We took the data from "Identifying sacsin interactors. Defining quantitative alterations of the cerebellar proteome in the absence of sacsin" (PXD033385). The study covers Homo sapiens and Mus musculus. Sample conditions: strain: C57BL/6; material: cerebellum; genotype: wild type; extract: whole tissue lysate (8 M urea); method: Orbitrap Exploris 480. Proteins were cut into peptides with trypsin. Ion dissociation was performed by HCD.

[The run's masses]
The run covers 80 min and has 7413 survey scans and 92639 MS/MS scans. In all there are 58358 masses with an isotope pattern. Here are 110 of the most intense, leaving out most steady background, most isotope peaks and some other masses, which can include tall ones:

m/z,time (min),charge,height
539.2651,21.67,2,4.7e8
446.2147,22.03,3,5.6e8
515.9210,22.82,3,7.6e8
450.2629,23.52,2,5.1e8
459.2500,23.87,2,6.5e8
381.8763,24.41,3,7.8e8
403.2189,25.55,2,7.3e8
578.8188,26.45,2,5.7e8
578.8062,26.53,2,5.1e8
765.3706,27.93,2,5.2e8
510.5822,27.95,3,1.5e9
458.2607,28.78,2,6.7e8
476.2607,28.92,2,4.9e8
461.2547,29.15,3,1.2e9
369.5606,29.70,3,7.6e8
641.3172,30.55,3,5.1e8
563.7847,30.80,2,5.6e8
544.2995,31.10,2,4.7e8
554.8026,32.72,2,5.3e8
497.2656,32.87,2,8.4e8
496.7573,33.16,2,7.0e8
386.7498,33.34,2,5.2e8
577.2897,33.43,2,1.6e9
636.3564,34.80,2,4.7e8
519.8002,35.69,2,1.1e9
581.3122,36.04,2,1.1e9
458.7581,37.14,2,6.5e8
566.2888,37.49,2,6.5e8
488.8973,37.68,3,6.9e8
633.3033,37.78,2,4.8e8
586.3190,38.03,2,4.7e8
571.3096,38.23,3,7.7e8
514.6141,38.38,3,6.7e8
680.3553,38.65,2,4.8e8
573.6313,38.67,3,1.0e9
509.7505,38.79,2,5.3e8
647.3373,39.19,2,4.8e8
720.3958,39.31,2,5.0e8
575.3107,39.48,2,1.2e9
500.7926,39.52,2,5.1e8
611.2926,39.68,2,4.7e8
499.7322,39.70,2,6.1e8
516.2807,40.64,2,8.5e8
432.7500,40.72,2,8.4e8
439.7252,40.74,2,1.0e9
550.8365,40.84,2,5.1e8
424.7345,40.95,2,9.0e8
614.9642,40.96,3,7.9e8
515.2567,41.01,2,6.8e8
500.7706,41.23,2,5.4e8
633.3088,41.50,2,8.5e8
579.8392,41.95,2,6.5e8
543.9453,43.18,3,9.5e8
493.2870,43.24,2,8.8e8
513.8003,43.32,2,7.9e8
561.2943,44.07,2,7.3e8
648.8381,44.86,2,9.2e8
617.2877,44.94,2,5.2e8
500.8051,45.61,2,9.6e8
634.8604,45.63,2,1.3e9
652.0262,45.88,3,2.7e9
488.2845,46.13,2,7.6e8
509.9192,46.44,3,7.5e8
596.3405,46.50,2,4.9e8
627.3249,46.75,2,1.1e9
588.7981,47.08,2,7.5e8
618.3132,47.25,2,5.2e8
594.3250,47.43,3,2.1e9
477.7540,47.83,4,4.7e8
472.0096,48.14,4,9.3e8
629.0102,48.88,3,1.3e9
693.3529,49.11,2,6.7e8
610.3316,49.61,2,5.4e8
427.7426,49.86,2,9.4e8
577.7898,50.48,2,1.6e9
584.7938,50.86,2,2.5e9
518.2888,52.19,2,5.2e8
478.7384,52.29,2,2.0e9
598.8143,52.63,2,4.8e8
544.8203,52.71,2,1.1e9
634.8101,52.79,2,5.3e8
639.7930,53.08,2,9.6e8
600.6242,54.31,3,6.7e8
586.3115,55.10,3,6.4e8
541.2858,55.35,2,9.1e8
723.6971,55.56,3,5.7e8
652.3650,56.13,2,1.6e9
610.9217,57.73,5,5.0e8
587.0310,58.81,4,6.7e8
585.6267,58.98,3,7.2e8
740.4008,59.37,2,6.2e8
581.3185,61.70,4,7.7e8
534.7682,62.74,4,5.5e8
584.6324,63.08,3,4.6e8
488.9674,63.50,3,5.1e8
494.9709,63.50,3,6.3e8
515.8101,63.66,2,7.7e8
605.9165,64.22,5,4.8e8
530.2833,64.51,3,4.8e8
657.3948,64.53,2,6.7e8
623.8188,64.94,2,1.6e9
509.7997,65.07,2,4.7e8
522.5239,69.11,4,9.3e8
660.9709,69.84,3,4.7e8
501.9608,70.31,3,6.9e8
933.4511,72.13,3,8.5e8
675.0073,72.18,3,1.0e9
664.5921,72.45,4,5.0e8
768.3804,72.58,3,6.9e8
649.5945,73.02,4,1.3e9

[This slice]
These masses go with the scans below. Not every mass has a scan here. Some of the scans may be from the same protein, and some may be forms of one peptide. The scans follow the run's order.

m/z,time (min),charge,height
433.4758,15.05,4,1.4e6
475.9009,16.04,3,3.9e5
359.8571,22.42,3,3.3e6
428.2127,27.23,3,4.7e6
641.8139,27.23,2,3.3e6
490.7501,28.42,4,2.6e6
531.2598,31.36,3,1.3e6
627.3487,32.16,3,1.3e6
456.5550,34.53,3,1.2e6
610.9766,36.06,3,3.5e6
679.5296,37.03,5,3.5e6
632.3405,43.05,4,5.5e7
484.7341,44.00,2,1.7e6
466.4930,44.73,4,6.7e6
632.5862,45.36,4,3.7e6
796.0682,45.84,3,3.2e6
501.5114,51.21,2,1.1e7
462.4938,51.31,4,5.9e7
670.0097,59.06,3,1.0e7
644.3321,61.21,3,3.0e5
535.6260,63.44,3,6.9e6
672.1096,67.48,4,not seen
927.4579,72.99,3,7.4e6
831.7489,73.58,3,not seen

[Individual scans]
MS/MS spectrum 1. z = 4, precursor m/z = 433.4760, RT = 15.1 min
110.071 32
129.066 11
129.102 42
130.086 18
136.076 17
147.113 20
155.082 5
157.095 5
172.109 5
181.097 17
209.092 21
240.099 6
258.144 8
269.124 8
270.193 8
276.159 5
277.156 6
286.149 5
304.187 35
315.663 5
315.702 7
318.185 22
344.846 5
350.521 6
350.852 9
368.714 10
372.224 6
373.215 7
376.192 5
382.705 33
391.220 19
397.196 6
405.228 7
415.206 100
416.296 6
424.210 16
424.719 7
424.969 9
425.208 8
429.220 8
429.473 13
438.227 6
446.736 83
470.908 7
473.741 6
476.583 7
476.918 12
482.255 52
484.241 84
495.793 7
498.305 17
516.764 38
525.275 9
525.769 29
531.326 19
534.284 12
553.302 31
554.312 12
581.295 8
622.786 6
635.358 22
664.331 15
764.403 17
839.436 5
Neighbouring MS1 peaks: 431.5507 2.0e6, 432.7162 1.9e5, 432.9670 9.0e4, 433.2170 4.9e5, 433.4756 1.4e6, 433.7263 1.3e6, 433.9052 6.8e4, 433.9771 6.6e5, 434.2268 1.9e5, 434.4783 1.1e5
Peak annotations: 147.113 y1 +K, 276.159 y2 +E, 373.215 y3 +P, 553.302 y5 +PT(-h2o), 277.156 y5 2+, 839.436 y8 +ASQ, 484.241 y9 2+ +Q, 270.193 b2 +LR, 498.305 b4 +VE, 635.358 b5 +H, 318.185 b5 2+, 764.403 b6 +E, 382.705 b6 2+, 446.736 b7 2+ +Q, 482.255 b8 2+ +A, 525.769 b9 2+ +S, 350.852 b9 3+, 129.102 y1-H2O, 130.086 y1-NH3, 258.144 y2-H2O, 438.227 y4-H2O, 664.331 y6-NH3, 376.192 y7-NH3 2+, 473.741 b8-NH3 2+, 516.764 b9-H2O 2+, 581.295 b10-NH3 2+, 429.220 prec-NH3 4+, 181.097 int(PT(-h2o)), 110.071 immonium H, 429.473 prec-NH3 4+ iso1
Matches:
  LRVEHEQASQPT(-h2o)PEK (85%)
Protein: Dystrobrevin alpha (Dtna, Q9D2N4)

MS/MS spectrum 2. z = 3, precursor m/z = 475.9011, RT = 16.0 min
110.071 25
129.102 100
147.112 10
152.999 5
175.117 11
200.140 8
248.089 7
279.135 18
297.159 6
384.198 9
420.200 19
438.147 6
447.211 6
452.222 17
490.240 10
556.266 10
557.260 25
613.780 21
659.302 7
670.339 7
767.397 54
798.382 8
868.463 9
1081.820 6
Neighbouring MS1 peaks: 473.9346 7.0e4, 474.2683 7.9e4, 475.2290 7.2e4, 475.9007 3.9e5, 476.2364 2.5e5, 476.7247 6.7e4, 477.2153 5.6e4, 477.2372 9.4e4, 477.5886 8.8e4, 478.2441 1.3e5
Peak annotations: 175.117 y1 +R, 420.200 y4 +CAA, 557.260 y5 +H, 279.135 y5 2+, 670.339 y6 +L, 767.397 y7 +P, 384.198 y7 2+, 868.463 y8 +T, 556.266 y10 2+ +DQ, 613.780 y11 2+ +D, 452.222 y12 3+ +K, 200.140 b2 +AK, 659.302 b6, 490.240 y9-NH3 2+, 297.159 b3-H2O, 110.071 immonium H
Matches:
  AKDDQTPLHCAAR (99%)
Protein: Ankyrin-1 (Ank1, Q02357)

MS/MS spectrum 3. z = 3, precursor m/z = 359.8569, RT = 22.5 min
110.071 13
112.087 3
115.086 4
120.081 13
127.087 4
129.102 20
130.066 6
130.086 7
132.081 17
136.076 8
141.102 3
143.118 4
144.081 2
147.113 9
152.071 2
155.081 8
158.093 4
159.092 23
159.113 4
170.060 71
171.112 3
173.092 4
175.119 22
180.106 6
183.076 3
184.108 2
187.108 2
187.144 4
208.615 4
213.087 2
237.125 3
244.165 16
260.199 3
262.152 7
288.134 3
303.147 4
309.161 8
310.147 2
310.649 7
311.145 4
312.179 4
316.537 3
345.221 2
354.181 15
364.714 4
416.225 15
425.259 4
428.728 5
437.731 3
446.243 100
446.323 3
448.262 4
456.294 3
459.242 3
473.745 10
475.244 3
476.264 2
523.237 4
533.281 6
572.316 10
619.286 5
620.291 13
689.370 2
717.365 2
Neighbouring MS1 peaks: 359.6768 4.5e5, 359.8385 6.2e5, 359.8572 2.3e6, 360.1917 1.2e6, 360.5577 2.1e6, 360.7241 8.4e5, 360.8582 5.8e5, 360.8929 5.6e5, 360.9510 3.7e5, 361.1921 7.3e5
Peak annotations: 175.119 y1 +R, 262.152 y2 +S, 180.106 y3 2+ +P, 416.225 y4 +G, 208.615 y4 2+, 572.316 y6 +GV, 364.714 y7 2+ +R, 446.243 y8 2+ +Y, 158.093 y1-NH3, 437.731 y8-NH3 2+, 354.181 prec-NH3 3+, 476.264 int(YRGV), 112.087 immonium R-NH3, 136.076 immonium Y, 159.092 immonium W
Matches:
  WYRGVGPSR (99%)
Protein: Tyrosine-protein phosphatase non-receptor type substrate 1 (Sirpa, P97797)

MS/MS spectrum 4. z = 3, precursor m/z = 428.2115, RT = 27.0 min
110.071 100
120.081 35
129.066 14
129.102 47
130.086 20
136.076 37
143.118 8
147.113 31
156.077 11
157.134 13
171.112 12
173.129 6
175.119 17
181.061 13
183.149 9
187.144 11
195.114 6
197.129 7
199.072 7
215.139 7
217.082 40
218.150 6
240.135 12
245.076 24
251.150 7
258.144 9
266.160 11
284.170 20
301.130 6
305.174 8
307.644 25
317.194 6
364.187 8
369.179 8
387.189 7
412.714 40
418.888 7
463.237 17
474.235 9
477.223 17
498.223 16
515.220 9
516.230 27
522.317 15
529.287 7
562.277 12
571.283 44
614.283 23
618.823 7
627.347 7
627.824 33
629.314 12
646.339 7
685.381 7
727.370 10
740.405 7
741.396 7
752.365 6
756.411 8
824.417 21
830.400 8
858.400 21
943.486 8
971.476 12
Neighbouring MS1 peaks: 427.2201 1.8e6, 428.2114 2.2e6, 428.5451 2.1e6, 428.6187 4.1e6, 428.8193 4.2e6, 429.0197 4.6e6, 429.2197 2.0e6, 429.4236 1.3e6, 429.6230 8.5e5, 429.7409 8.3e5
Peak annotations: 175.119 y1 +R, 317.194 y3 +AA, 477.223 y4 +C(cam), 614.283 y5 +H, 307.644 y5 2+, 727.370 y6 +L, 364.187 y6 2+, 824.417 y7 +P, 412.714 y7 2+, 463.237 y8 2+ +T, 245.076 b2 +DE, 217.082 a2, 110.071 immonium H
Matches:
  DELTPLHC(cam)AAR (99%)
Protein: Ankyrin-1 (Ank1, Q02357)
Probably mixed in: KEEELQGALARGDDETLHK [z=5] - 147.113 y1, 258.144 b2, 284.170 y2, 387.189 b3, 516.230 b4, 627.347 y5, 629.314 b5

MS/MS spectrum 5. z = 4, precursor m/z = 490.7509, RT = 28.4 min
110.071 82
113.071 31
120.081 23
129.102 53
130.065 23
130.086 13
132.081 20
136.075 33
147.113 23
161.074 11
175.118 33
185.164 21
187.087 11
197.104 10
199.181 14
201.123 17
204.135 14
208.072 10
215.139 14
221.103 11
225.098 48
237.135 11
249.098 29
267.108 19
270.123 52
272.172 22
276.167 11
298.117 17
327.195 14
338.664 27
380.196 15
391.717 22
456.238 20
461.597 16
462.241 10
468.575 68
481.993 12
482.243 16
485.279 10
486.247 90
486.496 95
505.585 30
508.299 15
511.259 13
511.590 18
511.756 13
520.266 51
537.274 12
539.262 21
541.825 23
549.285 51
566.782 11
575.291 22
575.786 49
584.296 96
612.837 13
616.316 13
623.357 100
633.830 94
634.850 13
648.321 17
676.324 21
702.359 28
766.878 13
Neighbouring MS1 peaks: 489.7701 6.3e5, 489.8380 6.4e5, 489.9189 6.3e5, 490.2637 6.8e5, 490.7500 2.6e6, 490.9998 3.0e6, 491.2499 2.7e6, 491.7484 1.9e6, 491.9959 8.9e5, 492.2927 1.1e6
Peak annotations: 175.118 y1 +R, 272.172 y2 +P, 327.195 y5 2+ +QPR, 391.717 y6 2+ +E, 456.238 y7 2+ +E, 520.266 y8 2+ +Q, 584.296 y9 2+ +Q, 633.830 y10 2+ +V, 702.359 y11 2+ +H, 468.575 y11 3+, 766.878 y12 2+ +E, 511.590 y12 3+, 549.285 y13 3+ +L, 508.299 y4-NH3, 511.259 y8-H2O 2+, 511.756 y8-NH3 2+, 575.291 y9-H2O 2+, 575.786 y9-NH3 2+, 298.117 b2-NH3, 539.262 b4-H2O, 676.324 b5-H2O, 338.664 b5-H2O 2+, 486.247 prec-H2O 4+, 486.496 prec-NH3 4+, 237.135 int(HV), 249.098 int(EH-H2O), 267.108 int(EH), 110.071 immonium H
Matches:
  QWLEHVQQEEQPRPR (99%)
Protein: Intersectin-1 (Itsn1, Q9Z0R4)

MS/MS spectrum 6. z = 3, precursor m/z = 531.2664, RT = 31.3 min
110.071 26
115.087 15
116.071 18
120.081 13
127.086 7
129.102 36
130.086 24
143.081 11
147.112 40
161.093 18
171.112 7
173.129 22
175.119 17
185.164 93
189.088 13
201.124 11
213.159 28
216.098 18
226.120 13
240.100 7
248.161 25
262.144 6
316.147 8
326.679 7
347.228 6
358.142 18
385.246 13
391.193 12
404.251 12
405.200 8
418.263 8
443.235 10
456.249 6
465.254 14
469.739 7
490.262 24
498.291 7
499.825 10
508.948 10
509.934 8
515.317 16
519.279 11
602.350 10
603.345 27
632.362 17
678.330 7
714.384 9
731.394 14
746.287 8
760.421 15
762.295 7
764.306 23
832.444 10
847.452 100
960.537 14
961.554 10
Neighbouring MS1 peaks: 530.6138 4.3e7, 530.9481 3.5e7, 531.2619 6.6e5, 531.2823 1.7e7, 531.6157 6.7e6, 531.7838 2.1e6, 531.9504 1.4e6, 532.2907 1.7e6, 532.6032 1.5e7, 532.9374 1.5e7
Peak annotations: 147.112 y1 +K, 347.228 y3 +SL, 418.263 y4 +A, 515.317 y5 +P, 602.350 y6 +S, 731.394 y7 +E, 832.444 y8 +T, 465.254 y9 2+ +P, 189.088 b2 +ST, 129.102 y1-H2O, 130.086 y1-NH3, 201.124 y4-NH3 2+, 498.291 y5-NH3, 456.249 y9-H2O 2+, 161.093 a2
Matches:
  STSIDTGPTESPASLK at M+1 (99%)
Protein: Intersectin-1 (Itsn1, Q9Z0R4)

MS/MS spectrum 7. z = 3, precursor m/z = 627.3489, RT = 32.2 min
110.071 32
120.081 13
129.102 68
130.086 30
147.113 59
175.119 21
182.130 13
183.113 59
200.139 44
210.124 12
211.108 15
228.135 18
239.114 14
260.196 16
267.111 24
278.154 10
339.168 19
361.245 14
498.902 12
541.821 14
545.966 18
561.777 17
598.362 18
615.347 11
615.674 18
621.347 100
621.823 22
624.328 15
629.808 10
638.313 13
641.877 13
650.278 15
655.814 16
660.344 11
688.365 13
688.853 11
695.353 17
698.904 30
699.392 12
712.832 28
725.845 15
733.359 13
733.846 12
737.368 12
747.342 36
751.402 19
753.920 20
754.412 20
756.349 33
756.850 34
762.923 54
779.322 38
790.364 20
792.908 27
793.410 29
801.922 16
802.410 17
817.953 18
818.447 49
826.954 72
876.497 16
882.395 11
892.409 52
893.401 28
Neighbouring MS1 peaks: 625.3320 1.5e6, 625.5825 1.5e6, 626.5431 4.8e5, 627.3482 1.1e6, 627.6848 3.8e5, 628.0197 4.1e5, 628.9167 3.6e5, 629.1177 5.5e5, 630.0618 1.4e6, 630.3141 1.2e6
Peak annotations: 147.113 y1 +K, 260.196 y2 +L, 361.245 y3 +T, 541.821 y9 2+, 598.362 y10 2+ +L, 641.877 y11 2+ +S, 698.904 y12 2+ +N, 762.923 y13 2+ +Q, 826.954 y14 2+ +Q, 876.497 y15 2+ +V, 228.135 b2 +QV, 129.102 y1-H2O, 130.086 y1-NH3, 753.920 y13-H2O 2+, 754.412 y13-NH3 2+, 817.953 y14-H2O 2+, 818.447 y14-NH3 2+, 210.124 b2-H2O, 211.108 b2-NH3, 339.168 b3-NH3, 638.313 b11-H2O 2+, 695.353 b12-NH3 2+, 751.402 b13-H2O 2+, 801.922 b14-H2O 2+, 802.410 b14-NH3 2+, 200.139 a2, 621.347 prec-H2O 3+, 110.071 immonium H
Matches:
  QVQQNSLHRDSLLTLK (99%)
Protein: Intersectin-1 (Itsn1, Q9Z0R4)

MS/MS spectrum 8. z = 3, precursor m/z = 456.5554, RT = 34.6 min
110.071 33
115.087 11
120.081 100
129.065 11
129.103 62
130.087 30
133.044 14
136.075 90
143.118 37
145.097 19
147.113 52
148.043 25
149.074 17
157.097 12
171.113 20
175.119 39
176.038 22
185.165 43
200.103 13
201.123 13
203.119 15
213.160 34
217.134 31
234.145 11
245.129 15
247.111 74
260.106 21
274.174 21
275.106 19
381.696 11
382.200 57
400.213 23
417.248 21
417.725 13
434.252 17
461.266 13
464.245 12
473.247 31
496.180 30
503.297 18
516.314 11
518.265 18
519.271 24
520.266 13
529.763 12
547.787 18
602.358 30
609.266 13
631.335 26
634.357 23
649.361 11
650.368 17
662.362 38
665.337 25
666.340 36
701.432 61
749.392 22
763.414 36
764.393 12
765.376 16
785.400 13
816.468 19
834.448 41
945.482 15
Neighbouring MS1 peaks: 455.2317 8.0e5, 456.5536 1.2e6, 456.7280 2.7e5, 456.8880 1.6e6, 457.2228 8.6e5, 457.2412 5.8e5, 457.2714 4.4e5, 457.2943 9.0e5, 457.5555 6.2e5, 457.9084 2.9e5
Peak annotations: 147.113 y1 +K, 434.252 y3 +MR, 274.174 y4 2+ +I, 662.362 y5 +D, 763.414 y6 +T, 834.448 y7 +A, 417.725 y7 2+, 129.103 y1-H2O, 130.087 y1-NH3, 945.482 y8-H2O, 473.247 y8-H2O 2+, 133.044 a1
Matches:
  C(cam)IMQ(deam)ATDIMRK (55%)
  C(cam)IMQATDIMRK at M+1 (35%)
Deamidation and a 13C precursor both add about 1 Da.
Protein: Phosphatidylinositol 3,4,5-trisphosphate-dependent Rac exchanger 1 protein (PREX1, Q8TCU6, Homo sapiens)

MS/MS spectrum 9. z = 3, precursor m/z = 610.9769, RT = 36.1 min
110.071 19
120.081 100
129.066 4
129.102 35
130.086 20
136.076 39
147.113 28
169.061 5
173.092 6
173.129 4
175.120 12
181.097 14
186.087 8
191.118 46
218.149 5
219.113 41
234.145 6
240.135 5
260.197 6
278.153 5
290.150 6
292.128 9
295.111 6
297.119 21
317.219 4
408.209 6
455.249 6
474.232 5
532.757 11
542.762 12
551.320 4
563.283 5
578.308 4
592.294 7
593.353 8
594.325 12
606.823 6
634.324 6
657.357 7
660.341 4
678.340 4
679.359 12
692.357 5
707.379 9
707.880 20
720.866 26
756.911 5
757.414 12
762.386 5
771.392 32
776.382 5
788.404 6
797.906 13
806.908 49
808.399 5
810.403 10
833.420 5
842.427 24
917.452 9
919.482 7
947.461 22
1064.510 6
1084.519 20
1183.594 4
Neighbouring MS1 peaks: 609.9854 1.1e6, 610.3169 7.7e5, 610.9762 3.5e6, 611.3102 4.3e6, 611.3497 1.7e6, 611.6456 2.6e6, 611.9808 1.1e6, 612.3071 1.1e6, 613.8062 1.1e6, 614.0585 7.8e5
Peak annotations: 147.113 y1 +K, 234.145 y2 +S, 408.209 y4 +SS, 578.308 y6 +GL, 679.359 y7 +T, 810.403 y8 +M, 947.461 y9 +H, 474.232 y9 2+, 1084.519 y10 +H, 542.762 y10 2+, 1183.594 y11 +V, 592.294 y11 2+, 692.357 y13 2+ +SL, 720.866 y14 2+ +G, 771.392 y15 2+ +T, 806.908 y16 2+ +A, 842.427 y17 2+ +A, 219.113 b2 +FA, 290.150 b3 +A, 129.102 y1-H2O, 130.086 y1-NH3, 762.386 y15-H2O 2+, 797.906 y16-H2O 2+, 833.420 y17-H2O 2+, 191.118 a2, 173.092 int(AT), 110.071 immonium H, 120.081 immonium F
Matches:
  FAATGSLVHHMTGLSSSK (99%)
Protein: Polymerase delta-interacting protein 3 (Poldip3, Q8BG81)

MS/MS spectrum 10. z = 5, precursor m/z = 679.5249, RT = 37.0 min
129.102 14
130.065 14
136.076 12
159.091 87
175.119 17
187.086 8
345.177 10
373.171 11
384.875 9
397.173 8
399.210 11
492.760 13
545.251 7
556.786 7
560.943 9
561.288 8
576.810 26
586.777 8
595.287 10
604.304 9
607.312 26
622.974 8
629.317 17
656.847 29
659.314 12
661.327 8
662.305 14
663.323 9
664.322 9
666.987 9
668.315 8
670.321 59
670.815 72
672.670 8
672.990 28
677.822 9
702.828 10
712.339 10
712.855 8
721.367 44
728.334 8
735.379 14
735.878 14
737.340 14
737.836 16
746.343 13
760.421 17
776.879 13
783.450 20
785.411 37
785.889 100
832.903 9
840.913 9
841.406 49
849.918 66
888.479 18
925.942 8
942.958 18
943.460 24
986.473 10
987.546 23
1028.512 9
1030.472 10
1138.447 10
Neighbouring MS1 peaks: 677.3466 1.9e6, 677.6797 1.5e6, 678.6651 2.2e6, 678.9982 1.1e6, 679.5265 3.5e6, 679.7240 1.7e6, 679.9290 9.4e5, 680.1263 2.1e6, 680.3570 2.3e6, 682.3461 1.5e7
Peak annotations: 175.119 y1 +R, 492.760 y8 2+, 556.786 y9 2+ +Q, 607.312 y10 2+ +T, 656.847 y11 2+ +V, 721.367 y12 2+ +E, 785.889 y13 2+ +E, 849.918 y14 2+ +Q, 942.958 y15 2+ +W, 986.473 y16 2+ +S, 668.315 b13 2+, 712.855 y12-NH3 2+, 776.879 y13-H2O 2+, 840.913 y14-H2O 2+, 841.406 y14-NH3 2+, 663.323 b7-H2O, 545.251 b11-NH3 2+, 595.287 b12-H2O 2+, 659.314 b13-H2O 2+, 702.828 b14-H2O 2+, 746.343 b15-H2O 2+, 159.091 immonium W, 943.460 y15 2+ iso1
Matches:
  QGSTAVHPQEATQSSWQEEVTQGPHSFQRR (90%)
Protein: Ankyrin-1 (Ank1, Q02357)

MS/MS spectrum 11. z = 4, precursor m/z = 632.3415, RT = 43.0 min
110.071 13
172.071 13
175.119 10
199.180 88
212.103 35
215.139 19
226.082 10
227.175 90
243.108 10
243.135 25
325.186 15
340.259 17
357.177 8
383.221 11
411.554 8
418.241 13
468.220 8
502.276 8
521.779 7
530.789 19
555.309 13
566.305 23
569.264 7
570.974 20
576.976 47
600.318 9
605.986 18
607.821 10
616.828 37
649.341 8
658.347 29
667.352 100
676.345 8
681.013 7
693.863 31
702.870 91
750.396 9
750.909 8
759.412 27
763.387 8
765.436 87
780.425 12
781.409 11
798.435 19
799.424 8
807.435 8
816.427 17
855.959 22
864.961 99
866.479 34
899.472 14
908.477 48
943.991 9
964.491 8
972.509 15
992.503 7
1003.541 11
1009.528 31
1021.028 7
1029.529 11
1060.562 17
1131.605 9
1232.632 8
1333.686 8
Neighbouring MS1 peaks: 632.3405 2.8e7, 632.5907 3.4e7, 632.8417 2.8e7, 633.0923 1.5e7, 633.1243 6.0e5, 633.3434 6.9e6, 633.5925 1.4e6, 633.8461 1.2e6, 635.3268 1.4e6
Peak annotations: 175.119 y1 +R, 418.241 y4 +TAA, 765.436 y7 +PLH, 383.221 y7 2+, 866.479 y8 +T, 1003.541 y9 +H, 502.276 y9 2+, 1060.562 y10 +G, 530.789 y10 2+, 1131.605 y11 +A, 566.305 y11 2+, 616.828 y12 2+ +T, 411.554 y12 3+, 1333.686 y13 +T, 667.352 y13 2+, 702.870 y14 2+ +A, 759.412 y15 2+ +L, 816.427 y16 2+ +N, 864.961 y17 2+ +P, 576.976 y17 3+, 908.477 y18 2+ +S, 605.986 y18 3+, 943.991 y19 2+ +A, 972.509 y20 2+ +G, 1029.529 y21 2+ +N, 227.175 b2 +LL, 340.259 b3 +L, 798.435 b8, 1009.528 b10 +PN, 521.779 y10-H2O 2+, 607.821 y12-H2O 2+, 658.347 y13-H2O 2+, 693.863 y14-H2O 2+, 807.435 y16-H2O 2+, 855.959 y17-H2O 2+, 899.472 y18-H2O 2+, 780.425 b8-H2O, 781.409 b8-NH3, 992.503 b10-NH3, 199.180 a2, 172.071 int(NG), 212.103 int(PN), 215.139 int(LE-CO), 243.108 int(NGA), 243.135 int(LE), 325.186 int(PNL), 357.177 int(LEN), 110.071 immonium H
Matches:
  LLLENGASPNLATTAGHTPLHTAAR (99%)
Protein: Ankyrin-1 (Ank1, Q02357)

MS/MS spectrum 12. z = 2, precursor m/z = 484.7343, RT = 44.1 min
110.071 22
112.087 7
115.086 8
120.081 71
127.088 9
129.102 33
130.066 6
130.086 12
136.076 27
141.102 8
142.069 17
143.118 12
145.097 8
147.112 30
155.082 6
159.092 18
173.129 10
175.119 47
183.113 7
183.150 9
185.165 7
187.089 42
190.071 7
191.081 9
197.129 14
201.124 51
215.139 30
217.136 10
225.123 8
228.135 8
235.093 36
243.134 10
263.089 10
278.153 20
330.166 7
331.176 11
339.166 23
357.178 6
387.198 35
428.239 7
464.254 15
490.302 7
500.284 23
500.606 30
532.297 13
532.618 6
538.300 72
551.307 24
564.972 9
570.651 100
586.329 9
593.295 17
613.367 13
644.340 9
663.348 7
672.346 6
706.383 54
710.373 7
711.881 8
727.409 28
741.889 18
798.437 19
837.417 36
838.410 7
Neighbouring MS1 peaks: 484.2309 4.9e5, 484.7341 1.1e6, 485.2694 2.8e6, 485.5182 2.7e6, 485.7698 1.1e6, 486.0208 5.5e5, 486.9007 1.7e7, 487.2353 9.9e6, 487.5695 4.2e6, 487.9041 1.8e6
Peak annotations: 147.112 y1 +K, 278.153 y2 +M, 464.254 y4 +SV, 593.295 y5 +E, 706.383 y6 +L, 837.417 y7 +M, 263.089 b2 +MM, 129.102 y1-H2O, 130.086 y1-NH3, 235.093 a2
Matches:
  MMLESVMK (99%)
Protein: 3-hydroxy-3-methylglutaryl-CoA lyase, cytoplasmic (Hmgcll1, Q8JZS7)

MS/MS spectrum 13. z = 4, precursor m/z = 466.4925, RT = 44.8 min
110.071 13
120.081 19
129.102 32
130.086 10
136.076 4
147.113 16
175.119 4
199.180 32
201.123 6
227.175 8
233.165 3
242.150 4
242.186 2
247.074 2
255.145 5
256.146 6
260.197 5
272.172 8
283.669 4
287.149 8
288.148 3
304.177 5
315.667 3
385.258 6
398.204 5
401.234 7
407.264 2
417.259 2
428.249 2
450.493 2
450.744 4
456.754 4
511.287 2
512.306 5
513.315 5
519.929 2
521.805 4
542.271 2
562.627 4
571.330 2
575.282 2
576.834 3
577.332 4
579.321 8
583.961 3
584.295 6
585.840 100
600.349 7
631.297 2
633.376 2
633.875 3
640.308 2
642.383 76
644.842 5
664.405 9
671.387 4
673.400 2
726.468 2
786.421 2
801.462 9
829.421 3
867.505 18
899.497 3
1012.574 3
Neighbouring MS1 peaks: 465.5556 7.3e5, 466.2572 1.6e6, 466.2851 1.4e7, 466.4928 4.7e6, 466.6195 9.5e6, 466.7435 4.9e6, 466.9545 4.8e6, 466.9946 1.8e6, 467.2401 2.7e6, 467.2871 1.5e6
Peak annotations: 147.113 y1 +K, 260.197 y2 +L, 407.264 y3 +F, 664.405 y6 +GSL, 801.462 y7 +H, 401.234 y7 2+, 521.805 y9 2+ +LQ, 579.321 y10 2+ +D, 644.842 y11 2+ +M, 583.961 y15 3+, 242.186 b2 +LK, 428.249 b4 +GE, 575.282 b5 +M(ox), 288.148 b5 2+, 129.102 y1-H2O, 130.086 y1-NH3, 456.754 y8-NH3 2+, 511.287 b5-CH4SO, 450.493 prec-CH4SO 4+, 110.071 immonium H, 120.081 immonium F, 450.744 prec-CH4SO 4+ iso1, 584.295 y15 3+ iso1
Matches:
  LKGEM(ox)MDLQHGSLFLK (98%)
Protein: L-lactate dehydrogenase A chain (Ldha, P06151)
Probably mixed in: ILFRPVASQLPR [z=3] - 175.119 y1, 227.175 b2, 272.172 y2, 385.258 y3, 513.315 y4, 600.349 y5, 671.387 y6, 726.468 b6, 867.505 y8

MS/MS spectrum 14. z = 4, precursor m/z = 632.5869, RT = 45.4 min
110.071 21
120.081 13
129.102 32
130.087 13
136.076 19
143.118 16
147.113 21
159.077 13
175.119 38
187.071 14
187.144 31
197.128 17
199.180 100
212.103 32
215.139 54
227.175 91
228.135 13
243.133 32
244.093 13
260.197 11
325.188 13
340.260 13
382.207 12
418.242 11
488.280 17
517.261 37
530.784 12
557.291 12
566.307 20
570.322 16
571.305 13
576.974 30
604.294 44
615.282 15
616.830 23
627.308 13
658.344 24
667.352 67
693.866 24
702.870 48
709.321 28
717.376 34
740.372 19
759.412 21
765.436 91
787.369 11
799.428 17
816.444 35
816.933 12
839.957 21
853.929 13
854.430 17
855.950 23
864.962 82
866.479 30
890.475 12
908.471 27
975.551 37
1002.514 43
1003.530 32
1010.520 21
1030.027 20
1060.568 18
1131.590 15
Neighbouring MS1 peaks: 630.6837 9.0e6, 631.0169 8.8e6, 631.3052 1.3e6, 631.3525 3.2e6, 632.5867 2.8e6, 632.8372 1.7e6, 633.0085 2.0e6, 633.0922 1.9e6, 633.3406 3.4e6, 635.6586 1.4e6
Compared with scan 11, the neutral mass is about 0.98 Da heavier. Shared peaks include scan 11's y12 2+, y13 2+, y14 2+, y15 2+, y16 2+, y17 2+, y17 3+ and y18 2+. Moved by the same mass, divided by the ion's charge: that scan's b8 to 799.428, b10 to 1010.520, y21 2+ to 1030.027.
Peak annotations: 175.119 y1 +R, 418.242 y4 +TAA, 765.436 y7 +PLH, 866.479 y8 +T, 1003.530 y9 +H, 1060.568 y10 +G, 530.784 y10 2+, 1131.590 y11 +A, 566.307 y11 2+, 616.830 y12 2+ +T, 667.352 y13 2+ +T, 702.870 y14 2+ +A, 759.412 y15 2+ +L, 816.444 y16 2+ +N, 864.962 y17 2+ +P, 576.974 y17 3+, 908.471 y18 2+ +S, 1030.027 y21 2+ +N(deam)GA, 227.175 b2 +LL, 340.260 b3 +L, 799.428 b8, 1010.520 b10 +PN, 557.291 y11-H2O 2+, 658.344 y13-H2O 2+, 693.866 y14-H2O 2+, 855.950 y17-H2O 2+, 199.180 a2, 159.077 int(AS), 212.103 int(PN), 215.139 int(LE-CO), 228.135 int(NL), 243.133 int(LE), 244.093 int(N(deam)GA), 325.188 int(PNL), 110.071 immonium H
Matches:
  LLLEN(deam)GASPNLATTAGHTPLHTAAR (95%)
Protein: Ankyrin-1 (Ank1, Q02357)

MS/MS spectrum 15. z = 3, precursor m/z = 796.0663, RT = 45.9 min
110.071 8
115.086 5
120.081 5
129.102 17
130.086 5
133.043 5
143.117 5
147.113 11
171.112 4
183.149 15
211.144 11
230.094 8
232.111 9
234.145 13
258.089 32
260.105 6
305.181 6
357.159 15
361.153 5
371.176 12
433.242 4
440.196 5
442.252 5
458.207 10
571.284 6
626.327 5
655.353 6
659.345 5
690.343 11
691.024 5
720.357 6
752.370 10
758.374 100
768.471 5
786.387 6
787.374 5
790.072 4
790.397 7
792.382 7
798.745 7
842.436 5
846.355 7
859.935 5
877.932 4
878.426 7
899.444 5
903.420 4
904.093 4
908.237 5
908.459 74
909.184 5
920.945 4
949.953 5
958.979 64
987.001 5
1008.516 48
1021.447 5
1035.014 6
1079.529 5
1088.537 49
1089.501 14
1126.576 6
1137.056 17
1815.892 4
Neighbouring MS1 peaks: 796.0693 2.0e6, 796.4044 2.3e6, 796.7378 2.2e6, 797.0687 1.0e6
Peak annotations: 147.113 y1 +K, 234.145 y2 +S, 305.181 y3 +A, 433.242 y4 +Q, 690.343 y6 +QE, 1021.447 y9 +SED, 859.935 y15 2+, 1815.892 y16 +P, 908.459 y16 2+, 958.979 y17 2+ +T, 1008.516 y18 2+ +V, 1088.537 y19 2+ +C(cam), 1137.056 y20 2+ +P, 758.374 y20 3+, 211.144 b2 +IP, 371.176 b3 +C(cam), 571.284 b5 +VT, 129.102 y1-H2O, 130.086 y1-NH3, 899.444 y16-H2O 2+, 1079.529 y19-H2O 2+, 183.149 a2, 790.072 prec-H2O 3+, 790.397 prec-NH3 3+, 230.094 int(PC(cam)-CO), 232.111 int(C(cam)V-CO), 258.089 int(PC(cam)), 260.105 int(C(cam)V), 357.159 int(PC(cam)V), 361.153 int(C(cam)VT), 458.207 int(PC(cam)VT), 133.043 immonium C(cam)
Matches:
  IPC(cam)VTPETVVIRSEDQEQASK (99%)
Protein: Ankyrin-1 (Ank1, Q02357)

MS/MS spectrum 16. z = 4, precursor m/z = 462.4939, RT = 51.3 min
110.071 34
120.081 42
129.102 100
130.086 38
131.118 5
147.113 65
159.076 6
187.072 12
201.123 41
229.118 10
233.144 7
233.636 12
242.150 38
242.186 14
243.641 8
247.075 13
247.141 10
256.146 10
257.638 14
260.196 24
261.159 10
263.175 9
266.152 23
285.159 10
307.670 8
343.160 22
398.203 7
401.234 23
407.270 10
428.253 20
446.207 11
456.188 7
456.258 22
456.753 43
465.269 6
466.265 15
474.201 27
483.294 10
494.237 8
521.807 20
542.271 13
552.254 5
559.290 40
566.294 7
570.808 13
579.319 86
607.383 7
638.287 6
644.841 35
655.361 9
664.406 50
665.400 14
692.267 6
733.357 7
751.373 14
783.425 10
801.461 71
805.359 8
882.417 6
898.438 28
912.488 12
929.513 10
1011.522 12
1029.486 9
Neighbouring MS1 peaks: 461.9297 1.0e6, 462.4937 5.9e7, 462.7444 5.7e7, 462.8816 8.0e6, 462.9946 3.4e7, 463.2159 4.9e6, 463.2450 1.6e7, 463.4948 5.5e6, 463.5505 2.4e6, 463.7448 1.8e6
Compared with scan 13, this peptide measures about 15.99 Da lighter. Recurring here: scan 13's y2, y3, y6, y7, y7 2+, y9 2+, y10 2+ and y11 2+. Shifted by that mass: that scan's b5 to 559.290.
Peak annotations: 147.113 y1 +K, 260.196 y2 +L, 407.270 y3 +F, 607.383 y5 +SL, 664.406 y6 +G, 801.461 y7 +H, 401.234 y7 2+, 929.513 y8 +Q, 465.269 y8 2+, 521.807 y9 2+ +L, 579.319 y10 2+ +D, 644.841 y11 2+ +M, 242.186 b2 +LK, 428.253 b4 +GE, 559.290 b5 +M, 805.359 b7 +MD, 129.102 y1-H2O, 130.086 y1-NH3, 912.488 y8-NH3, 456.258 y8-H2O 2+, 456.753 y8-NH3 2+, 570.808 y10-NH3 2+, 542.271 b5-NH3, 1029.486 b9-NH3, 159.076 int(GE-CO), 187.072 int(GE), 201.123 int(SL), 229.118 int(DL), 242.150 int(LQ), 247.075 int(MD), 261.159 int(LF), 446.207 int(KGEM), 494.237 int(DLQH), 110.071 immonium H, 120.081 immonium F
Matches:
  LKGEMMDLQHGSLFLK (99%)
Protein: L-lactate dehydrogenase A chain (Ldha, P06151)

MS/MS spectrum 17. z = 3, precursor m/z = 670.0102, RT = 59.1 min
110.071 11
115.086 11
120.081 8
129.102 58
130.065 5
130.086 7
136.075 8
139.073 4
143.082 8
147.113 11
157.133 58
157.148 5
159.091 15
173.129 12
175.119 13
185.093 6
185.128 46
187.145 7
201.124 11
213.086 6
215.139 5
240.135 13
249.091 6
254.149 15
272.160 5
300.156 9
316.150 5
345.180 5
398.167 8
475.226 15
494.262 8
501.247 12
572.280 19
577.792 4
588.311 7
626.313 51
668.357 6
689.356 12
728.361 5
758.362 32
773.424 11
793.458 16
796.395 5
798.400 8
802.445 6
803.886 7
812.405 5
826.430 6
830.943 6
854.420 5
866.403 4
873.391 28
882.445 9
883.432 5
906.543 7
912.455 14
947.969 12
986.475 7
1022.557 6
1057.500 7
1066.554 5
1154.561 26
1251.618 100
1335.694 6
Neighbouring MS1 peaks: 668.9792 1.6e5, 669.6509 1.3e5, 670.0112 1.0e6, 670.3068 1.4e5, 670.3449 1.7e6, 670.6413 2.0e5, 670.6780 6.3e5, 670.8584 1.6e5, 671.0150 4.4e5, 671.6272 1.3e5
Peak annotations: 175.119 y1 +R, 501.247 y3 +YY, 572.280 y4 +A, 758.362 y5 +W, 873.391 y6 +D, 986.475 y7 +I, 1057.500 y8 +A, 1154.561 y9 +P, 577.792 y9 2+, 1251.618 y10 +P, 626.313 y10 2+, 812.405 y13 2+ +S(fo)EK, 912.455 y15 2+ +SL, 947.969 y16 2+ +A, 185.128 b2 +LA, 272.160 b3 +S, 1022.557 b10, 803.886 y13-NH3 2+, 254.149 b3-H2O, 157.133 a2, 173.129 int(SL-CO), 201.124 int(SL), 300.156 int(AID), 316.150 int(SLS(fo)), 494.262 int(PPAID), 136.075 immonium Y, 159.091 immonium W
Matches:
  LASLS(fo)EKPPAIDWAYYR (70%)
  LAS(fo)LSEKPPAIDWAYYR (15%)
The peaks do not settle the modification site.
Protein: ATP synthase peripheral stalk subunit d, mitochondrial (Atp5pd, Q9DCX2)

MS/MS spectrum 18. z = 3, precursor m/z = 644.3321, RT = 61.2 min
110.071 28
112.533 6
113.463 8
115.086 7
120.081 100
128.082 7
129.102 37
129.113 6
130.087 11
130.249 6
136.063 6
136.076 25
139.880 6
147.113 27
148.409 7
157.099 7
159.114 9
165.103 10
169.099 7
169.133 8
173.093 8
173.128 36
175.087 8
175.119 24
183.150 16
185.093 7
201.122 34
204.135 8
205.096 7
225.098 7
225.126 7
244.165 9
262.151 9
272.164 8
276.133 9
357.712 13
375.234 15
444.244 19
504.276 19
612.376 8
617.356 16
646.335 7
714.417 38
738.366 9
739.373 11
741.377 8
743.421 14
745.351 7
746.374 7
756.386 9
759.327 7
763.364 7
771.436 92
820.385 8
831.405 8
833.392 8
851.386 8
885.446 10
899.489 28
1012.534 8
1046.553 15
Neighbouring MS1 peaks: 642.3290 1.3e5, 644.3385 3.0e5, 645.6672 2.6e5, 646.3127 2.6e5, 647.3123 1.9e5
Peak annotations: 175.119 y1 +R, 262.151 y2 +S, 375.234 y3 +I, 504.276 y4 +E, 617.356 y5 +L, 714.417 y6 +P, 357.712 y6 2+, 771.436 y7 +G, 899.489 y8 +Q, 1046.553 y9 +F, 201.122 b2 +SL, 272.164 b3 +A, 756.386 b7, 885.446 b8 +E, 738.366 b7-H2O, 739.373 b7-NH3, 173.128 a2, 244.165 a3, 276.133 int(FQ), 120.081 immonium F, 129.113 immonium R
Matches:
  SLAEQNLEFQGPLEISR (99%)
Protein: Vacuolar protein sorting-associated protein 37C (Vps37c, Q8R105)

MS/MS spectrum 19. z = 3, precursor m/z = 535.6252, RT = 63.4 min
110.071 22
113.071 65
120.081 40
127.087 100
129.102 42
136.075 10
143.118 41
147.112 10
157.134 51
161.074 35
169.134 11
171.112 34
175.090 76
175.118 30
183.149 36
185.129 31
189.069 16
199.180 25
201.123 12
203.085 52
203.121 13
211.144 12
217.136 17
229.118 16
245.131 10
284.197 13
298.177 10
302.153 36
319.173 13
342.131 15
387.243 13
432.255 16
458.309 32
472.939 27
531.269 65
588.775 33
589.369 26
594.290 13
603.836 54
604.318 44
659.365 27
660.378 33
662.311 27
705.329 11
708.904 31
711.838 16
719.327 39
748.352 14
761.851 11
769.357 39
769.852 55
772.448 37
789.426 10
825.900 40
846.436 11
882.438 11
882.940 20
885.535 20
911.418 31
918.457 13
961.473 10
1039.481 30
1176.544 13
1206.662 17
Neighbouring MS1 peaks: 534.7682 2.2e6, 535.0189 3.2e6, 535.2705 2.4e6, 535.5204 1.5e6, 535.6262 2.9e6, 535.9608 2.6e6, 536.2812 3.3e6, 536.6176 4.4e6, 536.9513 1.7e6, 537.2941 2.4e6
Peak annotations: 175.118 y1 +R, 531.269 y4 +PMQ, 659.365 y5 +K, 772.448 y6 +L, 885.535 y7 +I, 1206.662 y10 +SSF, 603.836 y10 2+, 660.378 y11 2+ +L, 708.904 y12 2+ +P, 472.939 y12 3+, 189.069 b2 +GM, 161.074 a2, 298.177 int(PLS), 120.081 immonium F
Matches:
  GMPLSSFILKPMQR (90%)
  GMPLSSFLLKPMQR (5%)
I/L variants: identical fragment masses.
Protein: Intersectin-1 (Itsn1, Q9Z0R4) (or a close relative)
Probably mixed in: AMVALIDVFHQYSGREGDK [z=4] - 147.112 y1, 203.085 b2, 302.153 b3, 748.352 y7, 911.418 y8, 1039.481 y9, 1176.544 y10

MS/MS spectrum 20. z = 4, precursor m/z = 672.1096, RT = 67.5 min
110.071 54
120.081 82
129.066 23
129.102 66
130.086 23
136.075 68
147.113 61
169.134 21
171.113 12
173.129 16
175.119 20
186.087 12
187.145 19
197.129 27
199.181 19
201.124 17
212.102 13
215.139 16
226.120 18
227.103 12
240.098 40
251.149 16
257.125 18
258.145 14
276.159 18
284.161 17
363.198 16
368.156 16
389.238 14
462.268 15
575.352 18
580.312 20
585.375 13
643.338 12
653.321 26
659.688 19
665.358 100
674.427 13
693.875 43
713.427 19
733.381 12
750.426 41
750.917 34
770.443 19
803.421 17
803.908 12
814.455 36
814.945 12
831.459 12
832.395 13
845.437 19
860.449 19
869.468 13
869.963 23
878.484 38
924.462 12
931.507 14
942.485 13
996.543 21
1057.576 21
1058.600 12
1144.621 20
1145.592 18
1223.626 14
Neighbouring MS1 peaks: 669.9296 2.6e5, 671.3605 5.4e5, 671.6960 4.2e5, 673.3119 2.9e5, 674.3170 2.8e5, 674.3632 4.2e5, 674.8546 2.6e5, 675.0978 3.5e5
Peak annotations: 175.119 y1 +R, 363.198 y3 +ST, 462.268 y4 +V, 575.352 y5 +L, 674.427 y6 +V, 931.507 y8 +EQ, 1223.626 y10 +EY, 845.437 y15 2+, 585.375 b5, 713.427 b6 +Q, 770.443 b7 +G, 996.543 b9 +PE, 942.485 b17 2+, 136.075 immonium Y
Matches:
  RITTIQGPEPGALQEYEQVLVSTR (99%)
Protein: Ankyrin-1 (Ank1, Q02357)

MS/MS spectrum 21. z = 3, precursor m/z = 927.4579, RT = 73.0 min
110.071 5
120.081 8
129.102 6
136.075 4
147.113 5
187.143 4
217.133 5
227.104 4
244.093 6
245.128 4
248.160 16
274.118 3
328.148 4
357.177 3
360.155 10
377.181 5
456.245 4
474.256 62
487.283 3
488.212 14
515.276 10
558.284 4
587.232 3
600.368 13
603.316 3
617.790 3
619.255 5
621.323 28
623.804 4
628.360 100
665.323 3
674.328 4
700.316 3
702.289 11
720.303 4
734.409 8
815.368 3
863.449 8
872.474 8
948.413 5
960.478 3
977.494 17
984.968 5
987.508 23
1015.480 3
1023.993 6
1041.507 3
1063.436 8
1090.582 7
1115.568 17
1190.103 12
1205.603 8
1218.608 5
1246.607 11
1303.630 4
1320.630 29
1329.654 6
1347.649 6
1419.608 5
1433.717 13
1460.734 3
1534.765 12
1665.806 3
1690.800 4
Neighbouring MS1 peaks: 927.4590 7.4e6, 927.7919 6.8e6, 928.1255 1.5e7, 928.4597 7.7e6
Peak annotations: 147.113 y1 +K, 248.160 y2 +T, 474.256 y4 +PE, 621.323 y5 +F, 734.409 y6 +I, 863.449 y7 +E, 977.494 y8 +N, 1090.582 y9 +L, 1205.603 y10 +D, 1320.630 y11 +D, 1433.717 y12 +I, 1534.765 y13 +T, 1665.806 y14 +M, 1190.103 y20 2+, 515.276 b4, 628.360 b5 +I, 872.474 b7 +PF, 987.508 b8 +D, 1115.568 b9 +Q, 558.284 b9 2+, 1246.607 b10 +M, 623.804 b10 2+, 1347.649 b11 +T, 674.328 b11 2+, 1460.734 b12 +I, 1690.800 b14 +DD, 1023.993 b17 2+ +LNE, 129.102 y1-H2O, 456.245 y4-H2O, 1329.654 b11-H2O, 665.323 b11-H2O 2+, 1015.480 b17-NH3 2+, 487.283 a4, 600.368 a5, 1218.608 a10, 217.133 int(PF-CO), 227.104 int(PE), 244.093 int(DQ), 245.128 int(PF), 328.148 int(PET), 357.177 int(LNE), 360.155 int(PFD), 488.212 int(PFDQ), 619.255 int(PFDQM), 720.303 int(PFDQMT), 120.081 immonium F
Matches:
  MRNIIPFDQMTIDDLNEIFPETK (99%)
Protein: ATP synthase peripheral stalk subunit d, mitochondrial (Atp5pd, Q9DCX2)

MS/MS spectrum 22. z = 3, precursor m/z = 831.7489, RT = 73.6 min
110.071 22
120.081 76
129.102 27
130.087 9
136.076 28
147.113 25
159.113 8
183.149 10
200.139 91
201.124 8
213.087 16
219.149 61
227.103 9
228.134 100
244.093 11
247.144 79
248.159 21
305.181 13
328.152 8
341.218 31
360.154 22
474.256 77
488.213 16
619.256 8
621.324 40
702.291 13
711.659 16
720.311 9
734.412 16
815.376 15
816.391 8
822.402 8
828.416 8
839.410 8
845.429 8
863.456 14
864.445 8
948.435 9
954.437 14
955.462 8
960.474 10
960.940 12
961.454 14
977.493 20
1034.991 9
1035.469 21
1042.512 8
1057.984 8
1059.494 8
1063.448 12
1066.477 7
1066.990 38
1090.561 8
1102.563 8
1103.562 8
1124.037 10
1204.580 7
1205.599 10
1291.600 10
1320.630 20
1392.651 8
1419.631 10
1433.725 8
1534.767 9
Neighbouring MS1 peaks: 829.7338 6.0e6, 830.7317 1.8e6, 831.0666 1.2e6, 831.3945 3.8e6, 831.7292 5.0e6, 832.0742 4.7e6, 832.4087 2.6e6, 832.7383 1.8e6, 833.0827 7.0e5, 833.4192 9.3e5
Relative to scan 21, this peptide measures about 287.13 Da lighter. Recurring here: scan 21's y6, y7, y8, y9, y10, y11, y12 and y13.
Peak annotations: 147.113 y1 +K, 248.159 y2 +T, 474.256 y4 +PE, 621.324 y5 +F, 734.412 y6 +I, 863.456 y7 +E, 977.493 y8 +N, 1090.561 y9 +L, 1205.599 y10 +D, 1320.630 y11 +D, 1433.725 y12 +I, 1534.767 y13 +T, 228.134 b2 +NI, 341.218 b3 +I, 828.416 b7, 129.102 y1-H2O, 130.087 y1-NH3, 845.429 y7-H2O, 960.474 y8-NH3, 1042.512 b9-H2O, 200.139 a2, 227.103 int(PE), 244.093 int(DQ), 328.152 int(PET), 360.154 int(PFD), 488.213 int(PFDQ), 619.256 int(PFDQM), 120.081 immonium F
Matches:
  NIIPFDQMTIDDLNEIFPETK (99%)
Protein: ATP synthase peripheral stalk subunit d, mitochondrial (Atp5pd, Q9DCX2)

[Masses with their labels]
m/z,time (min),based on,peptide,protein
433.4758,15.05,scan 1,LRVEHEQASQPT(-h2o)PEK,Dtna
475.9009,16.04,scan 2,AKDDQTPLHCAAR,Ank1
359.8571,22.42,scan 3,WYRGVGPSR,Sirpa
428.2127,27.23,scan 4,DELTPLHC(cam)AAR,Ank1
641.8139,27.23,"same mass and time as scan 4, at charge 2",DELTPLHC(cam)AAR,Ank1
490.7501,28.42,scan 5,QWLEHVQQEEQPRPR,Itsn1
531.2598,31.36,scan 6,STSIDTGPTESPASLK at M+1,Itsn1
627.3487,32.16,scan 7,QVQQNSLHRDSLLTLK,Itsn1
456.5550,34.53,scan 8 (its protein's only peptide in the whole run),C(cam)IMQ(deam)ATDIMRK (uncertain),PREX1 (rests on one peptide)
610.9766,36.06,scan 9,FAATGSLVHHMTGLSSSK,Poldip3
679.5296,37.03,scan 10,QGSTAVHPQEATQSSWQEEVTQGPHSFQRR,Ank1
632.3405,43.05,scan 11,LLLENGASPNLATTAGHTPLHTAAR,Ank1
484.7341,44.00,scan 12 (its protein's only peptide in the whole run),MMLESVMK,Hmgcll1 (rests on one peptide)
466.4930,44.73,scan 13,LKGEM(ox)MDLQHGSLFLK,Ldha
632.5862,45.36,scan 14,LLLEN(deam)GASPNLATTAGHTPLHTAAR,Ank1
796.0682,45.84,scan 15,IPC(cam)VTPETVVIRSEDQEQASK,Ank1
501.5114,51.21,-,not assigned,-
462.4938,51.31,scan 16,LKGEMMDLQHGSLFLK,Ldha
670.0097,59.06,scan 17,LASLS(fo)EKPPAIDWAYYR (site uncertain),Atp5pd
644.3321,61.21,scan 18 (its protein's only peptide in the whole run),SLAEQNLEFQGPLEISR,Vps37c (rests on one peptide)
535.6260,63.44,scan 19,GMPLSSFILKPMQR,Itsn1 (or a close relative)
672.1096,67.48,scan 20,RITTIQGPEPGALQEYEQVLVSTR,Ank1
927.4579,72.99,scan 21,MRNIIPFDQMTIDDLNEIFPETK,Atp5pd
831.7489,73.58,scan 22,NIIPFDQMTIDDLNEIFPETK,Atp5pd

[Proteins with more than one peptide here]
- Scans 2, 4, 10, 11, 14, 15 and 20: 6 peptides of Ankyrin-1 (Ank1, Q02357). These scans cover residues 267-277, 463-475, 484-508, 858-878 and 1695-1747 of its 1862 residues.
- Scans 5, 6, 7 and 19: 4 peptides of Intersectin-1 (Itsn1, Q9Z0R4). These scans cover residues 553-568, 658-672, 969-984 and 1361-1374 of its 1714 residues. 1 of the peptides could also come from a close relative.
- Scans 17, 21 and 22: 3 peptides of ATP synthase peripheral stalk subunit d, mitochondrial (Atp5pd, Q9DCX2). These scans cover residues 42-58 and 122-144 of its 161 residues.